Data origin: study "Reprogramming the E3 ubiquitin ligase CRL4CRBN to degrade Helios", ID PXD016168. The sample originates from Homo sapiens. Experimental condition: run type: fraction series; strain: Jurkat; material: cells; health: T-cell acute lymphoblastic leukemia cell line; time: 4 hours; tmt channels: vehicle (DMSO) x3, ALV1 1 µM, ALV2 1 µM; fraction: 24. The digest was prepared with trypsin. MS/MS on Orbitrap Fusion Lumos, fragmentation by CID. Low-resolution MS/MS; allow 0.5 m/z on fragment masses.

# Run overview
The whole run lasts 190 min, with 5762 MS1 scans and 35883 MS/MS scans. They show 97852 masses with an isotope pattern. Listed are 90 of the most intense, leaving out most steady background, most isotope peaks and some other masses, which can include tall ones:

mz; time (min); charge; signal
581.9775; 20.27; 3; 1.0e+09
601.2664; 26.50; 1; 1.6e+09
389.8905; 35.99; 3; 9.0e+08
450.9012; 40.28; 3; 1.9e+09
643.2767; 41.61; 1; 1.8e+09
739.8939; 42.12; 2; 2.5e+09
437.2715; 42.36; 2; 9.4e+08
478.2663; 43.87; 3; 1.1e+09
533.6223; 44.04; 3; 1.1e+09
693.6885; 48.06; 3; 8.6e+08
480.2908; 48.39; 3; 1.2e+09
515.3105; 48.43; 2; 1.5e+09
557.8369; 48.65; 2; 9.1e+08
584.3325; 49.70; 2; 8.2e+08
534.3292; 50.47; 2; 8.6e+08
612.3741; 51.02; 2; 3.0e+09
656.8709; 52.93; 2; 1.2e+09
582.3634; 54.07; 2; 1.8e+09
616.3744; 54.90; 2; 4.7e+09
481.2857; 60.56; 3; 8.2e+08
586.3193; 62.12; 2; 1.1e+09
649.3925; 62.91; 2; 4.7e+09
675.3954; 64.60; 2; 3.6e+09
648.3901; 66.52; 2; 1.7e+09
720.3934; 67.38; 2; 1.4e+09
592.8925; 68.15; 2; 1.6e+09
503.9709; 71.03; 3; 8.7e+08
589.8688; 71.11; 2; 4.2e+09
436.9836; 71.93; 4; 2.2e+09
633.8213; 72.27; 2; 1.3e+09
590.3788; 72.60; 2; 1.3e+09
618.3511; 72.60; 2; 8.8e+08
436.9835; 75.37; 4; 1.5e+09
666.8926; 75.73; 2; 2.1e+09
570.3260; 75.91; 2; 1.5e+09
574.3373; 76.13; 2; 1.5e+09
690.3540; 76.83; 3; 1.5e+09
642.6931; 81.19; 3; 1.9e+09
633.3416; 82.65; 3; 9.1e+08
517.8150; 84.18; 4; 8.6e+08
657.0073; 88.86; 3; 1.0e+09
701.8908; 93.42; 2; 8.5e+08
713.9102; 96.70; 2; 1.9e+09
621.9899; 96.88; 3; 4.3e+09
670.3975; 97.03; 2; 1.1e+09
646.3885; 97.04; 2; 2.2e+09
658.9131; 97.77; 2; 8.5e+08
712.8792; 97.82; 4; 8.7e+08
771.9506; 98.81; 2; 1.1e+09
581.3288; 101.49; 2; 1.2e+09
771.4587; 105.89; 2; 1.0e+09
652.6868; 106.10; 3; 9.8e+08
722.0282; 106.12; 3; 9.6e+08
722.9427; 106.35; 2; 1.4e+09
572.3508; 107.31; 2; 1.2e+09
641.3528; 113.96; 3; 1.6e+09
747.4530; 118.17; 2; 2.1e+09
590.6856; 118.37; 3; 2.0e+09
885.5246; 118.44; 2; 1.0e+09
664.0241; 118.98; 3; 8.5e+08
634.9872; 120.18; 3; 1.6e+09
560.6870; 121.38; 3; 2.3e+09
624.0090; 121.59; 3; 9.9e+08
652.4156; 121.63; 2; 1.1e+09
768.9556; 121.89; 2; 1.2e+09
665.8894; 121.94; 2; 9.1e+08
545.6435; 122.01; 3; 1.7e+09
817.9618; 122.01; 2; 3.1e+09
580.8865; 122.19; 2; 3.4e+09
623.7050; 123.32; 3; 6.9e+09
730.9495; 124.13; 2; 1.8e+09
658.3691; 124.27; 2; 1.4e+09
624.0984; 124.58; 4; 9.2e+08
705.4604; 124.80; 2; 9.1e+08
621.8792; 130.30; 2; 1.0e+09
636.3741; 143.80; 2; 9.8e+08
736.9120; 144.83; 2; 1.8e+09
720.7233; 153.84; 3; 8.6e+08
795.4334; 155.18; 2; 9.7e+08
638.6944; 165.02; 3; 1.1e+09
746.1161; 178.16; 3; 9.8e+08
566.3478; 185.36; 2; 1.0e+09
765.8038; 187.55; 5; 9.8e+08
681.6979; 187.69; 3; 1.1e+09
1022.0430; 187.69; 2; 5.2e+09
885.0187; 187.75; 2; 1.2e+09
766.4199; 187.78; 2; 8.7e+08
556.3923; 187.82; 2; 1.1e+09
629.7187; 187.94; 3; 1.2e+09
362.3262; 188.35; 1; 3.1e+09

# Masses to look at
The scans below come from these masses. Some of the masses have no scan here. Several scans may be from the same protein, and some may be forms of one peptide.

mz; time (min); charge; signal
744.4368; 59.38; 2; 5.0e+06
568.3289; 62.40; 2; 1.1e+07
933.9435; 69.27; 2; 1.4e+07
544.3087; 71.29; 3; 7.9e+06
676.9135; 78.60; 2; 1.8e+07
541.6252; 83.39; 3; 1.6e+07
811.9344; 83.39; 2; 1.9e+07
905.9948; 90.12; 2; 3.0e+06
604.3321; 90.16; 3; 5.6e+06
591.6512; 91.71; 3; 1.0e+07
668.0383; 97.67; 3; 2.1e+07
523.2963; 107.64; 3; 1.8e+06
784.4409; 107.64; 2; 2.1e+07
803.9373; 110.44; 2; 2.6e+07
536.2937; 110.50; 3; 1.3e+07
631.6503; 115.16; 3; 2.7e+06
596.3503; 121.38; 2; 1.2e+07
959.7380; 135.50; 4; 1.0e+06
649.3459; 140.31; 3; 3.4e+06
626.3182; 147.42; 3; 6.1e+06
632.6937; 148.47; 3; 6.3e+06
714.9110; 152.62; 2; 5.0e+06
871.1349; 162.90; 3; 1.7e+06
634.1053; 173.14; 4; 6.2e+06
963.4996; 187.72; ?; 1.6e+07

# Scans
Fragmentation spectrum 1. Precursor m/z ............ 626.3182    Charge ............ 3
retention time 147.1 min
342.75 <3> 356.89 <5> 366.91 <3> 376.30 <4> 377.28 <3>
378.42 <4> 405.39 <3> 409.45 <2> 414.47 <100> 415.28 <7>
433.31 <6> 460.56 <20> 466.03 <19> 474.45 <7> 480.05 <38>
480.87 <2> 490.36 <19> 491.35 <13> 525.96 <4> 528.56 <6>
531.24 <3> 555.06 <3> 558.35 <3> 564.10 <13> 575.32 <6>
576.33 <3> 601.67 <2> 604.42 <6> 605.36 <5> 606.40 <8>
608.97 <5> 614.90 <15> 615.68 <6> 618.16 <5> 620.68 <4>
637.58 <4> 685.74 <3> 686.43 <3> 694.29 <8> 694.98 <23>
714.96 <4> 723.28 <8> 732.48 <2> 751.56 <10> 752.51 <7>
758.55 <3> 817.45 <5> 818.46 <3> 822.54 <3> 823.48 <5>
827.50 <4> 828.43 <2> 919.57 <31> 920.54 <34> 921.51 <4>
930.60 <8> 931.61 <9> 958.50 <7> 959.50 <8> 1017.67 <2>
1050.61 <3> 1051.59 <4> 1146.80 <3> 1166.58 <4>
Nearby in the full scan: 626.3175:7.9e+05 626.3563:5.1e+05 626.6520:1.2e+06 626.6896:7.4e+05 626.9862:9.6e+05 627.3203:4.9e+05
Marked peaks: 414.47 -> b5²⁺, 460.56 -> y8²⁺, 474.45 -> b2, 480.05 -> b6²⁺, 525.96 -> y9²⁺, 564.10 -> b8²⁺, 604.42 -> y5, 637.58 -> b9²⁺, 751.56 -> y6, 822.54 -> y7, 823.48 -> b12²⁺, 827.50 -> b5, 828.43 -> b5 13C, 919.57 -> y8, 958.50 -> b6, 1050.61 -> y9
Putative peptide: (+229.16)-FPTHDMPAFIQMGR
ID confidence: very high

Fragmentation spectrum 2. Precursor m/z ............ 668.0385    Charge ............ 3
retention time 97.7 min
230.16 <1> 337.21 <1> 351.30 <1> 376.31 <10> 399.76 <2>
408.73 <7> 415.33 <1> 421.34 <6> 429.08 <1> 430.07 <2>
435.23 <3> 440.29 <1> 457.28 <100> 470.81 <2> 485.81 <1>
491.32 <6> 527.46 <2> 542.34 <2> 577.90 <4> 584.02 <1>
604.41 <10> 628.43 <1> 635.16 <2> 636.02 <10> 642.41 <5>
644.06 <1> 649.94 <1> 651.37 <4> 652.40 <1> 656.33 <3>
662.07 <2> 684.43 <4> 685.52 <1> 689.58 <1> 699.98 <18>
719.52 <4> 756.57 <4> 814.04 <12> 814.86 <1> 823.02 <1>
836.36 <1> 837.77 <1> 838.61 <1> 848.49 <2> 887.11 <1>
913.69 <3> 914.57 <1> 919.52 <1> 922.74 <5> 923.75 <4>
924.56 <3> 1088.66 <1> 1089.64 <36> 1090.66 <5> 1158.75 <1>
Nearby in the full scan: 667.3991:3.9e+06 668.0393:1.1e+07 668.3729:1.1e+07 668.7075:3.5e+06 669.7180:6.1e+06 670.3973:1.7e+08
Marked peaks: 376.31 -> y1, 399.76 -> b5²⁺, 457.28 -> b2 or b6²⁺, 491.32 -> y2, 577.90 -> b9²⁺, 604.41 -> y3, 651.37 -> y10²⁺, 662.07 -> precursor-H2O³⁺, 684.43 -> b4-NH3, 685.52 -> b4-NH3 13C, 699.98 -> b11²⁺, 719.52 -> y4, 756.57 -> b12²⁺, 814.04 -> b13²⁺, 848.49 -> y5, 1089.64 -> y8, 1090.66 -> y8 13C
Putative peptide: (+229.16)-ARPFPDGLAEDIDK(+229.16)
ID confidence: very high

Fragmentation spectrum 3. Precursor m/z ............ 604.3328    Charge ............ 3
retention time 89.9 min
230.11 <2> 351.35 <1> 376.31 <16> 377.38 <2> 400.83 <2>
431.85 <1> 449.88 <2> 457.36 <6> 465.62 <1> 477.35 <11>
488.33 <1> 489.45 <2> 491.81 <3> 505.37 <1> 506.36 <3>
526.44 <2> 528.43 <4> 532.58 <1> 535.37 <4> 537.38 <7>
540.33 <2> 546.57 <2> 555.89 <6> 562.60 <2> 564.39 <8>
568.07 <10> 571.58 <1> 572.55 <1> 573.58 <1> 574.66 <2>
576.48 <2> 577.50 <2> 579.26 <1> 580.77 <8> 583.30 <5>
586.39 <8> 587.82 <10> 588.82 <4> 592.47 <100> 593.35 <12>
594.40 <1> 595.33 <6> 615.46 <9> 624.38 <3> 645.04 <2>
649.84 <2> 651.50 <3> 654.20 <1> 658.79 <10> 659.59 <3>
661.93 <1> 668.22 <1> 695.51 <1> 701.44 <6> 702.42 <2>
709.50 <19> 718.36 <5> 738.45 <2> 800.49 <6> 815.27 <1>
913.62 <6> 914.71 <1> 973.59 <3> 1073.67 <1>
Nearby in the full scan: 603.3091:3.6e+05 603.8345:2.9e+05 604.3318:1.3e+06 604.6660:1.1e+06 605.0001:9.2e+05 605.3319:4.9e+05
Marked peaks: 376.31 -> y1, 377.38 -> y1 13C, 449.88 -> y6²⁺, 457.36 -> b6²⁺, 477.35 -> y2, 506.36 -> y7²⁺, 528.43 -> b7-H2O²⁺, 537.38 -> b7²⁺, 555.89 -> y8²⁺, 564.39 -> y3, 580.77 -> b8²⁺, 586.39 -> b3-H2O, 595.33 -> y9-H2O²⁺, 615.46 -> b9-H2O²⁺, 624.38 -> b9²⁺, 651.50 -> y4, 658.79 -> b10-H2O²⁺, 701.44 -> b4, 702.42 -> b4 13C, 709.50 -> b11-H2O²⁺, 718.36 -> b11²⁺, 738.45 -> y5, 800.49 -> b5, 913.62 -> b6, 914.71 -> b6 13C
Putative peptide: (+229.16)-LC(+57.02)TPVIC(+57.02)SSSTK(+229.16)
ID confidence: very high

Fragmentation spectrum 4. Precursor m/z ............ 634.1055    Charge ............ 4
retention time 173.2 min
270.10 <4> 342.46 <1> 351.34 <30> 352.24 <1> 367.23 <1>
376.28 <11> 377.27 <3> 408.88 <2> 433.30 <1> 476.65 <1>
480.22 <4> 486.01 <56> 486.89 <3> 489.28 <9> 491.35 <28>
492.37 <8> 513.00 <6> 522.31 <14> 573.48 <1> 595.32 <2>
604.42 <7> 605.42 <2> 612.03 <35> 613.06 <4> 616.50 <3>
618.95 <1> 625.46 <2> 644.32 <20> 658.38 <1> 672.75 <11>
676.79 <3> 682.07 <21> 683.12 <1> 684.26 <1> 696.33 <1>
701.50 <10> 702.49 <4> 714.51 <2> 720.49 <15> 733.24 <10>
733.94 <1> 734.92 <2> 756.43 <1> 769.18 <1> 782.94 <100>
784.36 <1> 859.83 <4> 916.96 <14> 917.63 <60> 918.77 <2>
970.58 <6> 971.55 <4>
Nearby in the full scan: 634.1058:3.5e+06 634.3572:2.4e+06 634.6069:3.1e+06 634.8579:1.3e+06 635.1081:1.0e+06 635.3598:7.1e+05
Marked peaks: 351.34 -> y4²⁺, 376.28 -> y1, 377.27 -> y1 13C, 408.88 -> y5²⁺, 486.01 -> y7²⁺, 489.28 -> a3 or b10³⁺, 491.35 -> y2, 492.37 -> y2 13C, 522.31 -> b11³⁺, 604.42 -> y3, 605.42 -> y3 13C, 612.03 -> b14³⁺, 616.50 -> b4, 644.32 -> b15³⁺, 682.07 -> b16³⁺, 701.50 -> y4, 702.49 -> y4 13C, 720.49 -> b17³⁺, 733.24 -> b10²⁺, 782.94 -> b11²⁺, 916.96 -> b14²⁺, 970.58 -> y7, 971.55 -> y7 13C
Putative peptide: (+229.16)-SLSVFHHWQIVPGDPLDK(+229.16)
ID confidence: very high

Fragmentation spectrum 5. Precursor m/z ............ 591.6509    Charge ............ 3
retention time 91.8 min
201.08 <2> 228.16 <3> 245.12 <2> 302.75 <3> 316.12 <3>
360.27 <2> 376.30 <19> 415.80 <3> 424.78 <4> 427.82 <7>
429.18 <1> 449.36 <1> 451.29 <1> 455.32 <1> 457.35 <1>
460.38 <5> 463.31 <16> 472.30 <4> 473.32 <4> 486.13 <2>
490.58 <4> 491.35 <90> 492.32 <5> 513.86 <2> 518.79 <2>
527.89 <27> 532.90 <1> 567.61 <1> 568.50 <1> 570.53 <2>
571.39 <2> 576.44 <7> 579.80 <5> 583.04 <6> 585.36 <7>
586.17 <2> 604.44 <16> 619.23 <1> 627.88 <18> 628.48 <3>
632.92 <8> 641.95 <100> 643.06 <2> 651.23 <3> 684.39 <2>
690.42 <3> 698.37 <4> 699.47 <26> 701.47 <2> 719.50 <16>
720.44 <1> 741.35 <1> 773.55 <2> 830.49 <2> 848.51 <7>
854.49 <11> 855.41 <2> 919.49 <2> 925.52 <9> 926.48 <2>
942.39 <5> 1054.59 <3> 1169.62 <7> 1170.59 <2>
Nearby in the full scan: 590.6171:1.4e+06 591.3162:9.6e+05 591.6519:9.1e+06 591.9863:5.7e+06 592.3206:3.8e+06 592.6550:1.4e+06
Against scan 2, this peptide measures about 229.16 Da lighter. Shared peaks include scan 2's y1, y2, y3, y4 and y5. Moved by the same mass, divided by the ion's charge: scan 2's b9²⁺ to 463.31, b11²⁺ to 585.36, b12²⁺ to 641.95, b13²⁺ to 699.47.
Marked peaks: 228.16 -> b2, 302.75 -> y3²⁺, 376.30 -> y1, 424.78 -> y5²⁺, 427.82 -> b8²⁺, 460.38 -> y6²⁺, 463.31 -> b9²⁺, 472.30 -> b4, 491.35 -> y2, 492.32 -> y2 13C, 527.89 -> b10²⁺, 576.44 -> b11-H2O²⁺, 585.36 -> b11²⁺, 604.44 -> y3, 632.92 -> b12-H2O²⁺, 641.95 -> b12²⁺, 684.39 -> b6, 690.42 -> b13-H2O²⁺, 699.47 -> b13²⁺, 719.50 -> y4, 720.44 -> y4 13C, 773.55 -> y12²⁺, 830.49 -> y5-H2O, 848.51 -> y5, 854.49 -> b8, 855.41 -> b8 13C, 925.52 -> b9, 926.48 -> b9 13C, 1054.59 -> b10, 1169.62 -> b11, 1170.59 -> b11 13C
Putative peptide: ARPFPDGLAEDIDK(+229.16)
ID confidence: very high

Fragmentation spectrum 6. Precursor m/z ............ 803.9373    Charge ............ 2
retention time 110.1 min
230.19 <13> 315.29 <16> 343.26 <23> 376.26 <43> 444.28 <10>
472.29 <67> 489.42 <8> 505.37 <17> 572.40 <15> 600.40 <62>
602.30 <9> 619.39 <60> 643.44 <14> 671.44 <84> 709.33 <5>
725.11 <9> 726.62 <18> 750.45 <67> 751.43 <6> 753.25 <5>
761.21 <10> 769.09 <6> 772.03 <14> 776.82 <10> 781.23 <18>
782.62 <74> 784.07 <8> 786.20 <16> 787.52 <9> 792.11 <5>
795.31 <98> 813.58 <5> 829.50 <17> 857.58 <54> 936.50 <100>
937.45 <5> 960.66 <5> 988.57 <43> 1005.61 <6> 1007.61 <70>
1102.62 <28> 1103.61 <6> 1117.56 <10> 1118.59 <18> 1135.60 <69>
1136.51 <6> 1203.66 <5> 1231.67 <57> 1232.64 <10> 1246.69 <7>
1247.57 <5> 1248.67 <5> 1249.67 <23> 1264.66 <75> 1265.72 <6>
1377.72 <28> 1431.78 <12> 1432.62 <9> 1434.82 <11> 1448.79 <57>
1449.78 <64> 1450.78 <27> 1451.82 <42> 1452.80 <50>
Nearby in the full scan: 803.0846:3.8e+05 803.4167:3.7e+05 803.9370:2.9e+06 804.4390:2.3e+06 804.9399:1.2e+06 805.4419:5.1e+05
Marked peaks: 315.29 -> a1, 343.26 -> b1, 376.26 -> y1, 444.28 -> a2, 472.29 -> b2, 505.37 -> y2, 572.40 -> a3, 600.40 -> b3, 602.30 -> y3-NH3, 619.39 -> y3, 643.44 -> a4, 671.44 -> b4, 750.45 -> y4, 751.43 -> y4 13C, 795.31 -> precursor-H2O²⁺, 829.50 -> a5, 857.58 -> b5, 936.50 -> y5, 937.45 -> y5 13C, 960.66 -> a6, 988.57 -> b6, 1007.61 -> y6, 1102.62 -> b7, 1103.61 -> b7 13C, 1117.56 -> y7-H2O, 1118.59 -> y7-NH3, 1135.60 -> y7, 1136.51 -> y7 13C, 1203.66 -> a8, 1231.67 -> b8, 1232.64 -> b8 13C, 1246.69 -> y8-H2O, 1264.66 -> y8, 1265.72 -> y8 13C
Putative peptide: (+229.16)-LEQAWMNEK(+229.16)
ID confidence: very high

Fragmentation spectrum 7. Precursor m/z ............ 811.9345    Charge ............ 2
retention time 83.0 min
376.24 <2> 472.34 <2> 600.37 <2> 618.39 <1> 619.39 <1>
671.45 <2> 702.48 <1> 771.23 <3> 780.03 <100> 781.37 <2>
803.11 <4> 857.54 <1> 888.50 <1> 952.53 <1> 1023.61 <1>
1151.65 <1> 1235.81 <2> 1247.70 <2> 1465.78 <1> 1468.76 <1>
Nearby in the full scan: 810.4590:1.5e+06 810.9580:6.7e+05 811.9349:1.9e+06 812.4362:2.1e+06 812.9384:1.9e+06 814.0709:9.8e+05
Compared with scan 6, this peptide measures about 15.99 Da heavier. Shared peaks include that scan's b2, b3, b4, b5, y1 and y3. Shifted by that mass: scan 6's b8 to 1247.70.
Marked peaks: 376.24 -> y1, 472.34 -> b2, 600.37 -> b3, 619.39 -> y3, 671.45 -> b4, 803.11 -> precursor-H2O²⁺, 857.54 -> b5, 1247.70 -> b8
Putative peptide: (+229.16)-LEQAWM(+15.99)NEK(+229.16)
ID confidence: high

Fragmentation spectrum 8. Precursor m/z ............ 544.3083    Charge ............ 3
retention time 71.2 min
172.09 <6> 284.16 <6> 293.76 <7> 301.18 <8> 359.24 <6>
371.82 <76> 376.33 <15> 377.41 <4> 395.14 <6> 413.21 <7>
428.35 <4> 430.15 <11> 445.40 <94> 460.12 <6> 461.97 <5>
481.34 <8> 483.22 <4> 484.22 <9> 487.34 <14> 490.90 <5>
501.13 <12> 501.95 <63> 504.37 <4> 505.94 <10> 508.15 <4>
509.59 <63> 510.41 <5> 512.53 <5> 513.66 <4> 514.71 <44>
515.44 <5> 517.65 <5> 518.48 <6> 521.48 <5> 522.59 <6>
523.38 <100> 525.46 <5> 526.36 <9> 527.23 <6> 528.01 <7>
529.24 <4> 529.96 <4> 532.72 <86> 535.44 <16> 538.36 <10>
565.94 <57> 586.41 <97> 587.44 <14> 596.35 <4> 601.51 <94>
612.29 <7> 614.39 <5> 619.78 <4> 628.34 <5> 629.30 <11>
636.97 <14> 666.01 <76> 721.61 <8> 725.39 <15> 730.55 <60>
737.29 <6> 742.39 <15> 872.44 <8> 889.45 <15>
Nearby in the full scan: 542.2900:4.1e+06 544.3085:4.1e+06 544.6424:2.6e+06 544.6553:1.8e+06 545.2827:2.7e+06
Marked peaks: 172.09 -> b2, 284.16 -> b3-NH3, 301.18 -> b3, 359.24 -> y1-NH3, 371.82 -> b7²⁺, 376.33 -> y1, 377.41 -> y1 13C, 413.21 -> b4-NH3, 430.15 -> b4, 445.40 -> b8²⁺, 483.22 -> b5-H2O, 484.22 -> b5-NH3, 487.34 -> y10³⁺, 501.13 -> b5, 501.95 -> y6²⁺, 523.38 -> b9²⁺, 538.36 -> precursor-H2O³⁺, 565.94 -> y7²⁺, 586.41 -> y3, 587.44 -> y3 13C, 601.51 -> y8²⁺, 628.34 -> b11²⁺, 629.30 -> b6, 666.01 -> y9²⁺, 721.61 -> y10-H2O²⁺, 725.39 -> y4-NH3 or b7-NH3, 730.55 -> y10²⁺, 742.39 -> b7 or y4, 889.45 -> b8 or y5
Putative peptide: GNEEAQIFRPLK(+229.16)
ID confidence: very high

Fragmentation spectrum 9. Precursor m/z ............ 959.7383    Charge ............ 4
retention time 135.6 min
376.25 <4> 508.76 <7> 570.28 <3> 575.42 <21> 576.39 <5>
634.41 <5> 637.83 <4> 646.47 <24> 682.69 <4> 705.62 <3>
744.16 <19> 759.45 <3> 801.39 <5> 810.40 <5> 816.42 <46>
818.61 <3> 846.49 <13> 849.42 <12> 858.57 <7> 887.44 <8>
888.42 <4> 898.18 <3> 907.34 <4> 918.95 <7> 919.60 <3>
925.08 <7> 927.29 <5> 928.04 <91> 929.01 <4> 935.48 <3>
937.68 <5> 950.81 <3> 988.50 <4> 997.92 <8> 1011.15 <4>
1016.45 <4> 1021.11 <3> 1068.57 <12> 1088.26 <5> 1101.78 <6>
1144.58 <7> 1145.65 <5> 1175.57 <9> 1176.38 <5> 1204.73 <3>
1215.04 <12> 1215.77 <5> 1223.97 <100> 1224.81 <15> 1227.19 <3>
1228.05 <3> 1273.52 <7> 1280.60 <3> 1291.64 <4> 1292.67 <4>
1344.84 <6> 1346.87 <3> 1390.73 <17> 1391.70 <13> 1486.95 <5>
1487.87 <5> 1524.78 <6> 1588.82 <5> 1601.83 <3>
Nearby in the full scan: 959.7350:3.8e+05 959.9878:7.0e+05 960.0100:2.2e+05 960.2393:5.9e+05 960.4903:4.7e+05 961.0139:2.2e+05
Marked peaks: 376.25 -> y1, 575.42 -> b3, 576.39 -> b3 13C, 634.41 -> y3, 646.47 -> b9²⁺, 744.16 -> y9²⁺, 759.45 -> b5, 816.42 -> y17³⁺, 846.49 -> y5, 849.42 -> y18³⁺, 858.57 -> y11²⁺, 887.44 -> b6, 888.42 -> b6 13C, 988.50 -> a7, 997.92 -> b22³⁺, 1016.45 -> b7, 1068.57 -> b24³⁺, 1101.78 -> y15²⁺, 1144.58 -> b8, 1145.65 -> b8 13C, 1175.57 -> b18²⁺ or y16²⁺, 1215.04 -> y17-H2O²⁺ or y17-NH3²⁺, 1223.97 -> y17²⁺, 1291.64 -> b9, 1292.67 -> b9 13C, 1346.87 -> y19²⁺, 1390.73 -> b10, 1391.70 -> b10 13C, 1486.95 -> y9
Putative peptide: (+229.16)-ESEPSQEQFVPFYEGHNN(+0.98)GLLK(+229.16)PDEEK(+229.16)
ID confidence: high

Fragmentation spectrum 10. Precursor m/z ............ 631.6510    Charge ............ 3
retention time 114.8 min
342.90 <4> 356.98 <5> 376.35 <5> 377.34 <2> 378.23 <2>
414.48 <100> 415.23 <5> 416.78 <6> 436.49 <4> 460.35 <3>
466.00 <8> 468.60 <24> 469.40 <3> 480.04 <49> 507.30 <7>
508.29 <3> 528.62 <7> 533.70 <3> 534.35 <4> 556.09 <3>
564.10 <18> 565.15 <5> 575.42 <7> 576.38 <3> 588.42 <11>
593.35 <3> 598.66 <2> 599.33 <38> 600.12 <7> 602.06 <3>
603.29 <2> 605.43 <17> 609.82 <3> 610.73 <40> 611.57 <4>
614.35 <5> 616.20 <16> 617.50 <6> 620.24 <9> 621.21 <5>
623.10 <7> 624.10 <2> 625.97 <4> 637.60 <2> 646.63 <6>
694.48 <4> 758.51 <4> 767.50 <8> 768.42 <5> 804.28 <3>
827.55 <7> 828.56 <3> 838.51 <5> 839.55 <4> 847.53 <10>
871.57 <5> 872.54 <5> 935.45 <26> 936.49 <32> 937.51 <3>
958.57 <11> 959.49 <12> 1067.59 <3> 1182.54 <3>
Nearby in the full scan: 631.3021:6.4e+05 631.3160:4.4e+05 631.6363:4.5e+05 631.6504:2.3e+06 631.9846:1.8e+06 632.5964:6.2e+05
Compared with scan 1, this peptide measures about 16.00 Da heavier. Shared peaks include scan 1's b5, b5²⁺, b6, b6²⁺ and b8²⁺. Moved by the same mass, divided by the ion's charge: that scan's y5 to 620.24, y6 to 767.50, y7 to 838.51, y8 to 935.45, y8²⁺ to 468.60.
Marked peaks: 414.48 -> b5²⁺, 468.60 -> y8²⁺, 480.04 -> b6²⁺, 507.30 -> y4, 508.29 -> y4 13C, 564.10 -> b8²⁺, 575.42 -> b3, 576.38 -> b3 13C, 620.24 -> y5, 621.21 -> y5 13C, 767.50 -> y6, 827.55 -> b5, 828.56 -> b5 13C, 838.51 -> y7, 935.45 -> y8, 958.57 -> b6
Putative peptide: (+229.16)-FPTHDMPAFIQM(+15.99)GR
ID confidence: very high

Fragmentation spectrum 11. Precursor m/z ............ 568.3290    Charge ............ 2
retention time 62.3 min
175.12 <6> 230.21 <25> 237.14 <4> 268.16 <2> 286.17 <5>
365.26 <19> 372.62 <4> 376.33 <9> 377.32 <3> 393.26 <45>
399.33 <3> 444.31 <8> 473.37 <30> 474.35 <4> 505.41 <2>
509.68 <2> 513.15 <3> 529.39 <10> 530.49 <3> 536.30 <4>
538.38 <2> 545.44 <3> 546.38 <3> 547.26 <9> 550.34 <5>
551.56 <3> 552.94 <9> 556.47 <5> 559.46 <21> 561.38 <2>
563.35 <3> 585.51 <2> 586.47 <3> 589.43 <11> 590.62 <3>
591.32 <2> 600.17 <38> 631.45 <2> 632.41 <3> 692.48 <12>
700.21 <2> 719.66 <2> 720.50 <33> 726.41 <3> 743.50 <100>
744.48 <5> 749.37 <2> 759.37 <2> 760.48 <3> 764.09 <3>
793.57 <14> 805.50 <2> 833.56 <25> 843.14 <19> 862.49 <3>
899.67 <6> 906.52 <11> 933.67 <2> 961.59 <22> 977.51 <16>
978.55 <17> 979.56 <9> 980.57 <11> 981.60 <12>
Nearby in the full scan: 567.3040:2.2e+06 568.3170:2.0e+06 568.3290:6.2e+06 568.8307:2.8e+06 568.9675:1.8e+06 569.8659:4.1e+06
Marked peaks: 175.12 -> y1, 286.17 -> y2-NH3, 365.26 -> a1, 393.26 -> b1, 399.33 -> y3-NH3, 529.39 -> y4-H2O, 530.49 -> y4-H2O 13C, 547.26 -> y4, 559.46 -> precursor-H2O²⁺, 561.38 -> a3, 589.43 -> b3, 590.62 -> b3 13C, 692.48 -> a4, 720.50 -> b4, 726.41 -> y6-NH3, 743.50 -> y6, 744.48 -> y6 13C, 833.56 -> b5, 933.67 -> a6, 961.59 -> b6
Putative peptide: (+229.16)-YPVMIQR
ID confidence: high

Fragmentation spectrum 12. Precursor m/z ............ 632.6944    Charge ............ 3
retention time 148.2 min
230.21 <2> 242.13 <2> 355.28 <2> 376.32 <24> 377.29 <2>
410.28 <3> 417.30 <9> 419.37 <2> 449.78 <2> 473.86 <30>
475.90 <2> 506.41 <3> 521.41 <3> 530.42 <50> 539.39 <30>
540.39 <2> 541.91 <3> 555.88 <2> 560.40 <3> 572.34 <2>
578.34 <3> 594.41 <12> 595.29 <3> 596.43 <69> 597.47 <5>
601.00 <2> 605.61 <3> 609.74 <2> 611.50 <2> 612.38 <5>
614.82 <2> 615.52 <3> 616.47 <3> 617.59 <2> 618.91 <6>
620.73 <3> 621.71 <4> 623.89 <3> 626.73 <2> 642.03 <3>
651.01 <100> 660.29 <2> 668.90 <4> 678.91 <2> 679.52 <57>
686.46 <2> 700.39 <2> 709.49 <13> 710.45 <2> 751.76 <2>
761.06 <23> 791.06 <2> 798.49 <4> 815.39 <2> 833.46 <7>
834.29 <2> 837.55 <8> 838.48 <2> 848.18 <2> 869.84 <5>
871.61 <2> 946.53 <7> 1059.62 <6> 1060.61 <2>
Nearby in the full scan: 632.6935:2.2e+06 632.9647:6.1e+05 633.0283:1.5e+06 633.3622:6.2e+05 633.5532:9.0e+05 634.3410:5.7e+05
Marked peaks: 376.32 -> y1, 377.29 -> y1 13C, 417.30 -> b6²⁺, 419.37 -> y5²⁺, 473.86 -> b7²⁺, 530.42 -> b8²⁺, 539.39 -> y2, 540.39 -> y2 13C, 594.41 -> b9²⁺, 596.43 -> y3, 597.47 -> y3 13C, 615.52 -> b4, 651.01 -> b10²⁺, 679.52 -> b11²⁺, 709.49 -> y4, 710.45 -> y4 13C, 761.06 -> b12²⁺, 833.46 -> b6, 834.29 -> b6 13C, 837.55 -> y5, 838.48 -> y5 13C, 946.53 -> b7, 1059.62 -> b8, 1060.61 -> b8 13C
Putative peptide: (+229.16)-NAAEAM(+15.99)LLQLGYK(+229.16)
ID confidence: very high

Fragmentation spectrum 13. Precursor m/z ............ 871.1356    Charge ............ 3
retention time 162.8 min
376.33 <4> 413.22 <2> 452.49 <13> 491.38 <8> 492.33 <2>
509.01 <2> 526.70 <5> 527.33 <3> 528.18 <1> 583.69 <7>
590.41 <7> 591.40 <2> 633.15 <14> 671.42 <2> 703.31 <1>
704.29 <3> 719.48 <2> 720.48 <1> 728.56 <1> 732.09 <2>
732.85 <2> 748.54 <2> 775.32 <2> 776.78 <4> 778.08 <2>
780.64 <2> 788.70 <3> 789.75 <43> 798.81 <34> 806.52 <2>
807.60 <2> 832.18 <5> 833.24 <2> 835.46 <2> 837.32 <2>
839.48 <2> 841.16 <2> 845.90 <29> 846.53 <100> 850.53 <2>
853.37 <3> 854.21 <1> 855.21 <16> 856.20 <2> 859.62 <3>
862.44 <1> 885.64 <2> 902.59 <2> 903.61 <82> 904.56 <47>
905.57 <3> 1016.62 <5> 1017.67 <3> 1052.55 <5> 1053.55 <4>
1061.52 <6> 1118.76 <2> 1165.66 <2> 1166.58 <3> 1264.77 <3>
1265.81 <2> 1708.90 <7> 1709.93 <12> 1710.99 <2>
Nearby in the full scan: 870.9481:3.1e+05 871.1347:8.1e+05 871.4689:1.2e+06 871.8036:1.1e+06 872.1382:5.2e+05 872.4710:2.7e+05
Marked peaks: 376.33 -> y1, 452.49 -> y6²⁺, 491.38 -> y2, 492.33 -> y2 13C, 590.41 -> y3, 591.40 -> y3 13C, 633.15 -> b11²⁺, 671.42 -> b5, 719.48 -> y4, 780.64 -> y12²⁺, 789.75 -> b14-H2O²⁺, 798.81 -> b14²⁺, 806.52 -> y5, 845.90 -> b15-H2O²⁺, 855.21 -> b15²⁺, 903.61 -> y6 or b16²⁺, 1016.62 -> y7, 1017.67 -> y7 13C, 1052.55 -> b9, 1053.55 -> b9 13C, 1165.66 -> b10, 1264.77 -> b11, 1265.81 -> b11 13C, 1708.90 -> b15
Putative peptide: (+229.16)-GPDATGPNILVDDTLPSEVDK(+229.16)
ID confidence: very high

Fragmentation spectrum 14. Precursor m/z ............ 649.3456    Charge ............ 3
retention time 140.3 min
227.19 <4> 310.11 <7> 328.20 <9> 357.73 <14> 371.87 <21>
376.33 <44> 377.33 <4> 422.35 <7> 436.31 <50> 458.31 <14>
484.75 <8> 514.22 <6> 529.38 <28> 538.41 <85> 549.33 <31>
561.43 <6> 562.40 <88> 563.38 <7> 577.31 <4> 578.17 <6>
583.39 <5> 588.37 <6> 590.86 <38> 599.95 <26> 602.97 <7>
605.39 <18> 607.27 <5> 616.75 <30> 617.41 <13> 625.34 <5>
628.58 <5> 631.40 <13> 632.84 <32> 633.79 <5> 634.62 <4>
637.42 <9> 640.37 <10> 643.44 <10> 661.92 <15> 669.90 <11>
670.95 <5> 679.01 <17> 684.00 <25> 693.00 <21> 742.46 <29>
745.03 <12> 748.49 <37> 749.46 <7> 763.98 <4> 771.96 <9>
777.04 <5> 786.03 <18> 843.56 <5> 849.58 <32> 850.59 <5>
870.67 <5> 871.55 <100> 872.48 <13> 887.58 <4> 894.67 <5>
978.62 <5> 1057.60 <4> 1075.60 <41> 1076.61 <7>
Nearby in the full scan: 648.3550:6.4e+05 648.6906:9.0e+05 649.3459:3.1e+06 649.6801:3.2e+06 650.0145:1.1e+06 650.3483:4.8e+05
Marked peaks: 371.87 -> b4²⁺, 376.33 -> y1, 377.33 -> y1 13C, 436.31 -> b5²⁺, 458.31 -> b2, 484.75 -> b6²⁺, 529.38 -> y6-H2O²⁺, 538.41 -> y6²⁺, 549.33 -> b7²⁺, 562.40 -> y2, 563.38 -> y2 13C, 577.31 -> a3, 590.86 -> b8-H2O²⁺, 599.95 -> b8²⁺, 602.97 -> y7²⁺, 605.39 -> b3, 643.44 -> precursor-H2O³⁺, 684.00 -> b9-H2O²⁺, 693.00 -> b9²⁺, 742.46 -> b4, 745.03 -> y9²⁺, 748.49 -> y3, 749.46 -> y3 13C, 777.04 -> b10-H2O²⁺, 786.03 -> b10²⁺, 849.58 -> y4, 850.59 -> y4 13C, 871.55 -> b5, 872.48 -> b5 13C, 978.62 -> y5, 1057.60 -> y6-H2O, 1075.60 -> y6, 1076.61 -> y6 13C
Putative peptide: (+229.16)-VEFHEPETWWK(+229.16)
ID confidence: very high

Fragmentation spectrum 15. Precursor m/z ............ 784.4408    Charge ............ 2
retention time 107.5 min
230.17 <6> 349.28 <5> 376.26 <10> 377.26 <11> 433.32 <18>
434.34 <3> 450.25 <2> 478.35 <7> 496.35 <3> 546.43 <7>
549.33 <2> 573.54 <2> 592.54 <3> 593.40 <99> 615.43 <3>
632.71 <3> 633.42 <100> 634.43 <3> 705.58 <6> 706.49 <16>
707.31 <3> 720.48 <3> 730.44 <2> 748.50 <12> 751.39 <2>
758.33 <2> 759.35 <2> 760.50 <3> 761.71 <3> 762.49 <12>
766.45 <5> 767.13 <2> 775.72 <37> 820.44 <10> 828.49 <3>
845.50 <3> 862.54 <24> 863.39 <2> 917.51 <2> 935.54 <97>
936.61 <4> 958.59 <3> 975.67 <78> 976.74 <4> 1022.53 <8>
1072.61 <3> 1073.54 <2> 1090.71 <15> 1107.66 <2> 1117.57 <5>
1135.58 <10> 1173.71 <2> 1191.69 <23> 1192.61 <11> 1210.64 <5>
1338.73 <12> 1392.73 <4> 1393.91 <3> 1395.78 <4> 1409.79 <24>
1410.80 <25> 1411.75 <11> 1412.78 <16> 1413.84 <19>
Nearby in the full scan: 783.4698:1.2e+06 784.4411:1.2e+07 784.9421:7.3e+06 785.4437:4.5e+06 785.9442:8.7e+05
Marked peaks: 349.28 -> a1, 376.26 -> y1, 377.26 -> b1, 433.32 -> y2, 434.34 -> y2 13C, 450.25 -> a2, 478.35 -> b2, 546.43 -> y3, 593.40 -> b3, 615.43 -> y4-H2O, 633.42 -> y4, 634.43 -> y4 13C, 706.49 -> b4, 707.31 -> b4 13C, 730.44 -> y5-H2O, 748.50 -> y5, 775.72 -> precursor-H2O²⁺, 820.44 -> b5, 845.50 -> y6-NH3, 862.54 -> y6, 863.39 -> y6 13C, 917.51 -> b6-H2O, 935.54 -> b6, 936.61 -> b6 13C, 958.59 -> y7-NH3, 975.67 -> y7, 976.74 -> y7 13C, 1022.53 -> b7, 1072.61 -> y8-H2O, 1090.71 -> y8, 1107.66 -> a8, 1117.57 -> b8-H2O, 1135.58 -> b8, 1173.71 -> y9-H2O, 1191.69 -> y9
Putative peptide: (+229.16)-FTDINDSLGK(+229.16)
ID confidence: very high

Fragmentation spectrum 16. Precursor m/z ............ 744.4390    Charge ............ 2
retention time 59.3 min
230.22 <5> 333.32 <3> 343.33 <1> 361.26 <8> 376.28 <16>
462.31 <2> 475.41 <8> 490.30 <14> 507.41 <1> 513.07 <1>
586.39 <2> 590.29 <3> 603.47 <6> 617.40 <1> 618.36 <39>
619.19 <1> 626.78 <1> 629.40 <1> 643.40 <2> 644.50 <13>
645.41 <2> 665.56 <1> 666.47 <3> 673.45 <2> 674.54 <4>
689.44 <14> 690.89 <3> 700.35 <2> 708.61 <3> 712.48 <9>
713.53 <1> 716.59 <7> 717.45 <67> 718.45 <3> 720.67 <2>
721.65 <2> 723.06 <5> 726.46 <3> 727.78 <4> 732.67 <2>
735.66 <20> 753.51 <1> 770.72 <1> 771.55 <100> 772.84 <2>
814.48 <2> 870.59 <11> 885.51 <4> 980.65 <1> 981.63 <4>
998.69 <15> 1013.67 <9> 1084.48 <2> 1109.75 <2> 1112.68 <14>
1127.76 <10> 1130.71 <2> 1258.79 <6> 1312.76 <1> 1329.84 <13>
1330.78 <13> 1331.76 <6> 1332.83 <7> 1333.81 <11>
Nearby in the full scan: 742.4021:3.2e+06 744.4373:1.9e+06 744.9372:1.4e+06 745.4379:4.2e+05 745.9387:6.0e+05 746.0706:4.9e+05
Marked peaks: 333.32 -> a1, 361.26 -> b1, 376.28 -> y1, 462.31 -> a2, 475.41 -> y2, 490.30 -> b2, 586.39 -> y3-NH3, 590.29 -> a3, 603.47 -> y3, 618.36 -> b3, 619.19 -> b3 13C, 674.54 -> y4, 689.44 -> a4, 717.45 -> b4, 718.45 -> b4 13C, 735.66 -> precursor-H2O²⁺, 771.55 -> y5, 814.48 -> b5, 870.59 -> y6, 885.51 -> b6, 981.63 -> y7-NH3, 998.69 -> y7, 1013.67 -> b7, 1109.75 -> y8-H2O, 1112.68 -> b8, 1127.76 -> y8
Putative peptide: (+229.16)-MEQVPAQVK(+229.16)
ID confidence: very high

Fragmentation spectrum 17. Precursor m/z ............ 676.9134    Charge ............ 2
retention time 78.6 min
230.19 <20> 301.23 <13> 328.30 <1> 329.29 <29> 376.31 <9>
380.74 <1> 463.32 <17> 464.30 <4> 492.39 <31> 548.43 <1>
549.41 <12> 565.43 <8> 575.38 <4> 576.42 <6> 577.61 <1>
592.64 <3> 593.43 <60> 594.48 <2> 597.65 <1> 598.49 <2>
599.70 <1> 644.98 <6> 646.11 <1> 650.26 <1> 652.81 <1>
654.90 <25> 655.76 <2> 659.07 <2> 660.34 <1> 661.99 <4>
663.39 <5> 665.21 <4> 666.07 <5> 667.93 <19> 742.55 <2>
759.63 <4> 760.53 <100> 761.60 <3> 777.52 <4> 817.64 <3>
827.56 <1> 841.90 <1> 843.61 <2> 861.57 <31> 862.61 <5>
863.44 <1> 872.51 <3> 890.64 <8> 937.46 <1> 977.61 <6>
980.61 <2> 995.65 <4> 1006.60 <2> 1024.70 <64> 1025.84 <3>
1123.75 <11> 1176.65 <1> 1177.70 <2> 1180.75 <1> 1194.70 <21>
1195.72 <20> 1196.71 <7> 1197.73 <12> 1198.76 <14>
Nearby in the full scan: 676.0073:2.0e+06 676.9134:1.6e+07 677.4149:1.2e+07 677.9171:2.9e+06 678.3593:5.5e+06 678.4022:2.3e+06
Marked peaks: 301.23 -> a1, 329.29 -> b1, 376.31 -> y1, 463.32 -> y2, 492.39 -> b2, 565.43 -> a3, 575.38 -> b3-H2O, 576.42 -> y3, 577.61 -> y3 13C, 593.43 -> b3, 594.48 -> b3 13C, 663.39 -> y4, 667.93 -> precursor-H2O²⁺, 742.55 -> y5-H2O, 760.53 -> y5, 761.60 -> y5 13C, 777.52 -> b5, 861.57 -> y6, 872.51 -> b6-H2O, 890.64 -> b6, 977.61 -> b7, 1006.60 -> y7-H2O, 1024.70 -> y7, 1025.84 -> y7 13C
Putative peptide: (+229.16)-VYTPSISK(+229.16)
ID confidence: very high

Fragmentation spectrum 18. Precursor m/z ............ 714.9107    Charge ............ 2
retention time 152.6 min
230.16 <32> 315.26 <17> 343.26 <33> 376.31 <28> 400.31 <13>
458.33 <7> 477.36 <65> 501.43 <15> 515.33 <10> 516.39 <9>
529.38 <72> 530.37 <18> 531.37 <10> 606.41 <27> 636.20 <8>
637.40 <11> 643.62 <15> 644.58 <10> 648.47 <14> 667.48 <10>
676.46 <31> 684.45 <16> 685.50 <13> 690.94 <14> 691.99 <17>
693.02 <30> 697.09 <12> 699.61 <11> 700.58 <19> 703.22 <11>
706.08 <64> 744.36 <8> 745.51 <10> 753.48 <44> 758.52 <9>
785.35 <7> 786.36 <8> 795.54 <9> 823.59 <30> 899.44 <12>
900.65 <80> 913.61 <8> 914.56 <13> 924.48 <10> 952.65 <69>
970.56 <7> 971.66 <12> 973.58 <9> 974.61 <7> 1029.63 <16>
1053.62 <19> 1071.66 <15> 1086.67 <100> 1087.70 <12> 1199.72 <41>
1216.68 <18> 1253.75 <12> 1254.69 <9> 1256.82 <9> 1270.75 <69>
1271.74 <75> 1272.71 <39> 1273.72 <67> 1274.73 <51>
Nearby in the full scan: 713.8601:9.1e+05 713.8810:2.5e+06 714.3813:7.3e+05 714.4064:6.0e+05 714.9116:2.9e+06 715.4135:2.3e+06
Marked peaks: 315.26 -> a1, 343.26 -> b1, 376.31 -> y1, 400.31 -> b2, 477.36 -> y2, 501.43 -> a3, 515.33 -> y6²⁺, 529.38 -> b3, 530.37 -> b3 13C, 606.41 -> y3, 648.47 -> a4, 676.46 -> b4, 706.08 -> precursor-H2O²⁺, 753.48 -> y4, 795.54 -> a5, 823.59 -> b5, 900.65 -> y5, 952.65 -> b6, 1029.63 -> y6, 1053.62 -> b7, 1086.67 -> y7, 1087.70 -> y7 13C
Putative peptide: (+229.16)-LGEFFQ(+0.98)TK(+229.16)
ID confidence: very high

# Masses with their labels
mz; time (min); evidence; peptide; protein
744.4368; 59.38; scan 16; (+229.16)-MEQVPAQVK(+229.16); CDKAL1
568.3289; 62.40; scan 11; (+229.16)-YPVMIQR; ENOSF1
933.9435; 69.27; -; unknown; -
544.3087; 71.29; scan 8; GNEEAQIFRPLK(+229.16); EFTUD2
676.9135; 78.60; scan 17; (+229.16)-VYTPSISK(+229.16); CDKAL1
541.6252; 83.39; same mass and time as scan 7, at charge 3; (+229.16)-LEQAWM(+15.99)NEK(+229.16); GINS4
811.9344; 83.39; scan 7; (+229.16)-LEQAWM(+15.99)NEK(+229.16); GINS4
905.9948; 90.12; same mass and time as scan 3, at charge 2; (+229.16)-LC(+57.02)TPVIC(+57.02)SSSTK(+229.16); CCDC14 (or a close relative)
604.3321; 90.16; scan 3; (+229.16)-LC(+57.02)TPVIC(+57.02)SSSTK(+229.16); CCDC14 (or a close relative)
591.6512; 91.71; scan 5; ARPFPDGLAEDIDK(+229.16); EEF2
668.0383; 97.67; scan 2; (+229.16)-ARPFPDGLAEDIDK(+229.16); EEF2
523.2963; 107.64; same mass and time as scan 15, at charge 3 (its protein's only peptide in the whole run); (+229.16)-FTDINDSLGK(+229.16); WWOX (rests on one peptide)
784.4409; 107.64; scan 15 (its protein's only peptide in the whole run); (+229.16)-FTDINDSLGK(+229.16); WWOX (rests on one peptide)
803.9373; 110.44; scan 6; (+229.16)-LEQAWMNEK(+229.16); GINS4
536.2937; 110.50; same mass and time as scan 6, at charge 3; (+229.16)-LEQAWMNEK(+229.16); GINS4
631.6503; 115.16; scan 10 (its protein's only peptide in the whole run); (+229.16)-FPTHDMPAFIQM(+15.99)GR; PANK2 (rests on one peptide)
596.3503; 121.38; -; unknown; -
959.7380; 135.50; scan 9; (+229.16)-ESEPSQEQFVPFYEGHNN(+0.98)GLLK(+229.16)PDEEK(+229.16); N4BP2L2
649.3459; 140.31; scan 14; (+229.16)-VEFHEPETWWK(+229.16); N4BP2L2
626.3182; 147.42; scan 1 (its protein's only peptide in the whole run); (+229.16)-FPTHDMPAFIQMGR; PANK2 (rests on one peptide)
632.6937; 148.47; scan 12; (+229.16)-NAAEAM(+15.99)LLQLGYK(+229.16); STAU2
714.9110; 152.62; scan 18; (+229.16)-LGEFFQ(+0.98)TK(+229.16); EFTUD2
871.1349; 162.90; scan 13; (+229.16)-GPDATGPNILVDDTLPSEVDK(+229.16); EFTUD2
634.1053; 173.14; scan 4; (+229.16)-SLSVFHHWQIVPGDPLDK(+229.16); EFTUD2
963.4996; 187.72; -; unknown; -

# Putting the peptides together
- Scans 4, 8, 13 and 18: 4 peptides of 116 kDa U5 small nuclear ribonucleoprotein component (EFTUD2, Q15029). These scans cover residues 570-581, 714-721, 736-756 and 897-914 of its 972 residues.
- Scans 9 and 14: 2 peptides of NEDD4-binding protein 2-like 2 (N4BP2L2, Q92802). These scans cover residues 195-221 and 499-509 of its 583 residues.
- Scans 16 and 17: 2 peptides of Threonylcarbamoyladenosine tRNA methylthiotransferase (CDKAL1, Q5VV42). These scans cover residues 405-413 and 497-504 of its 579 residues.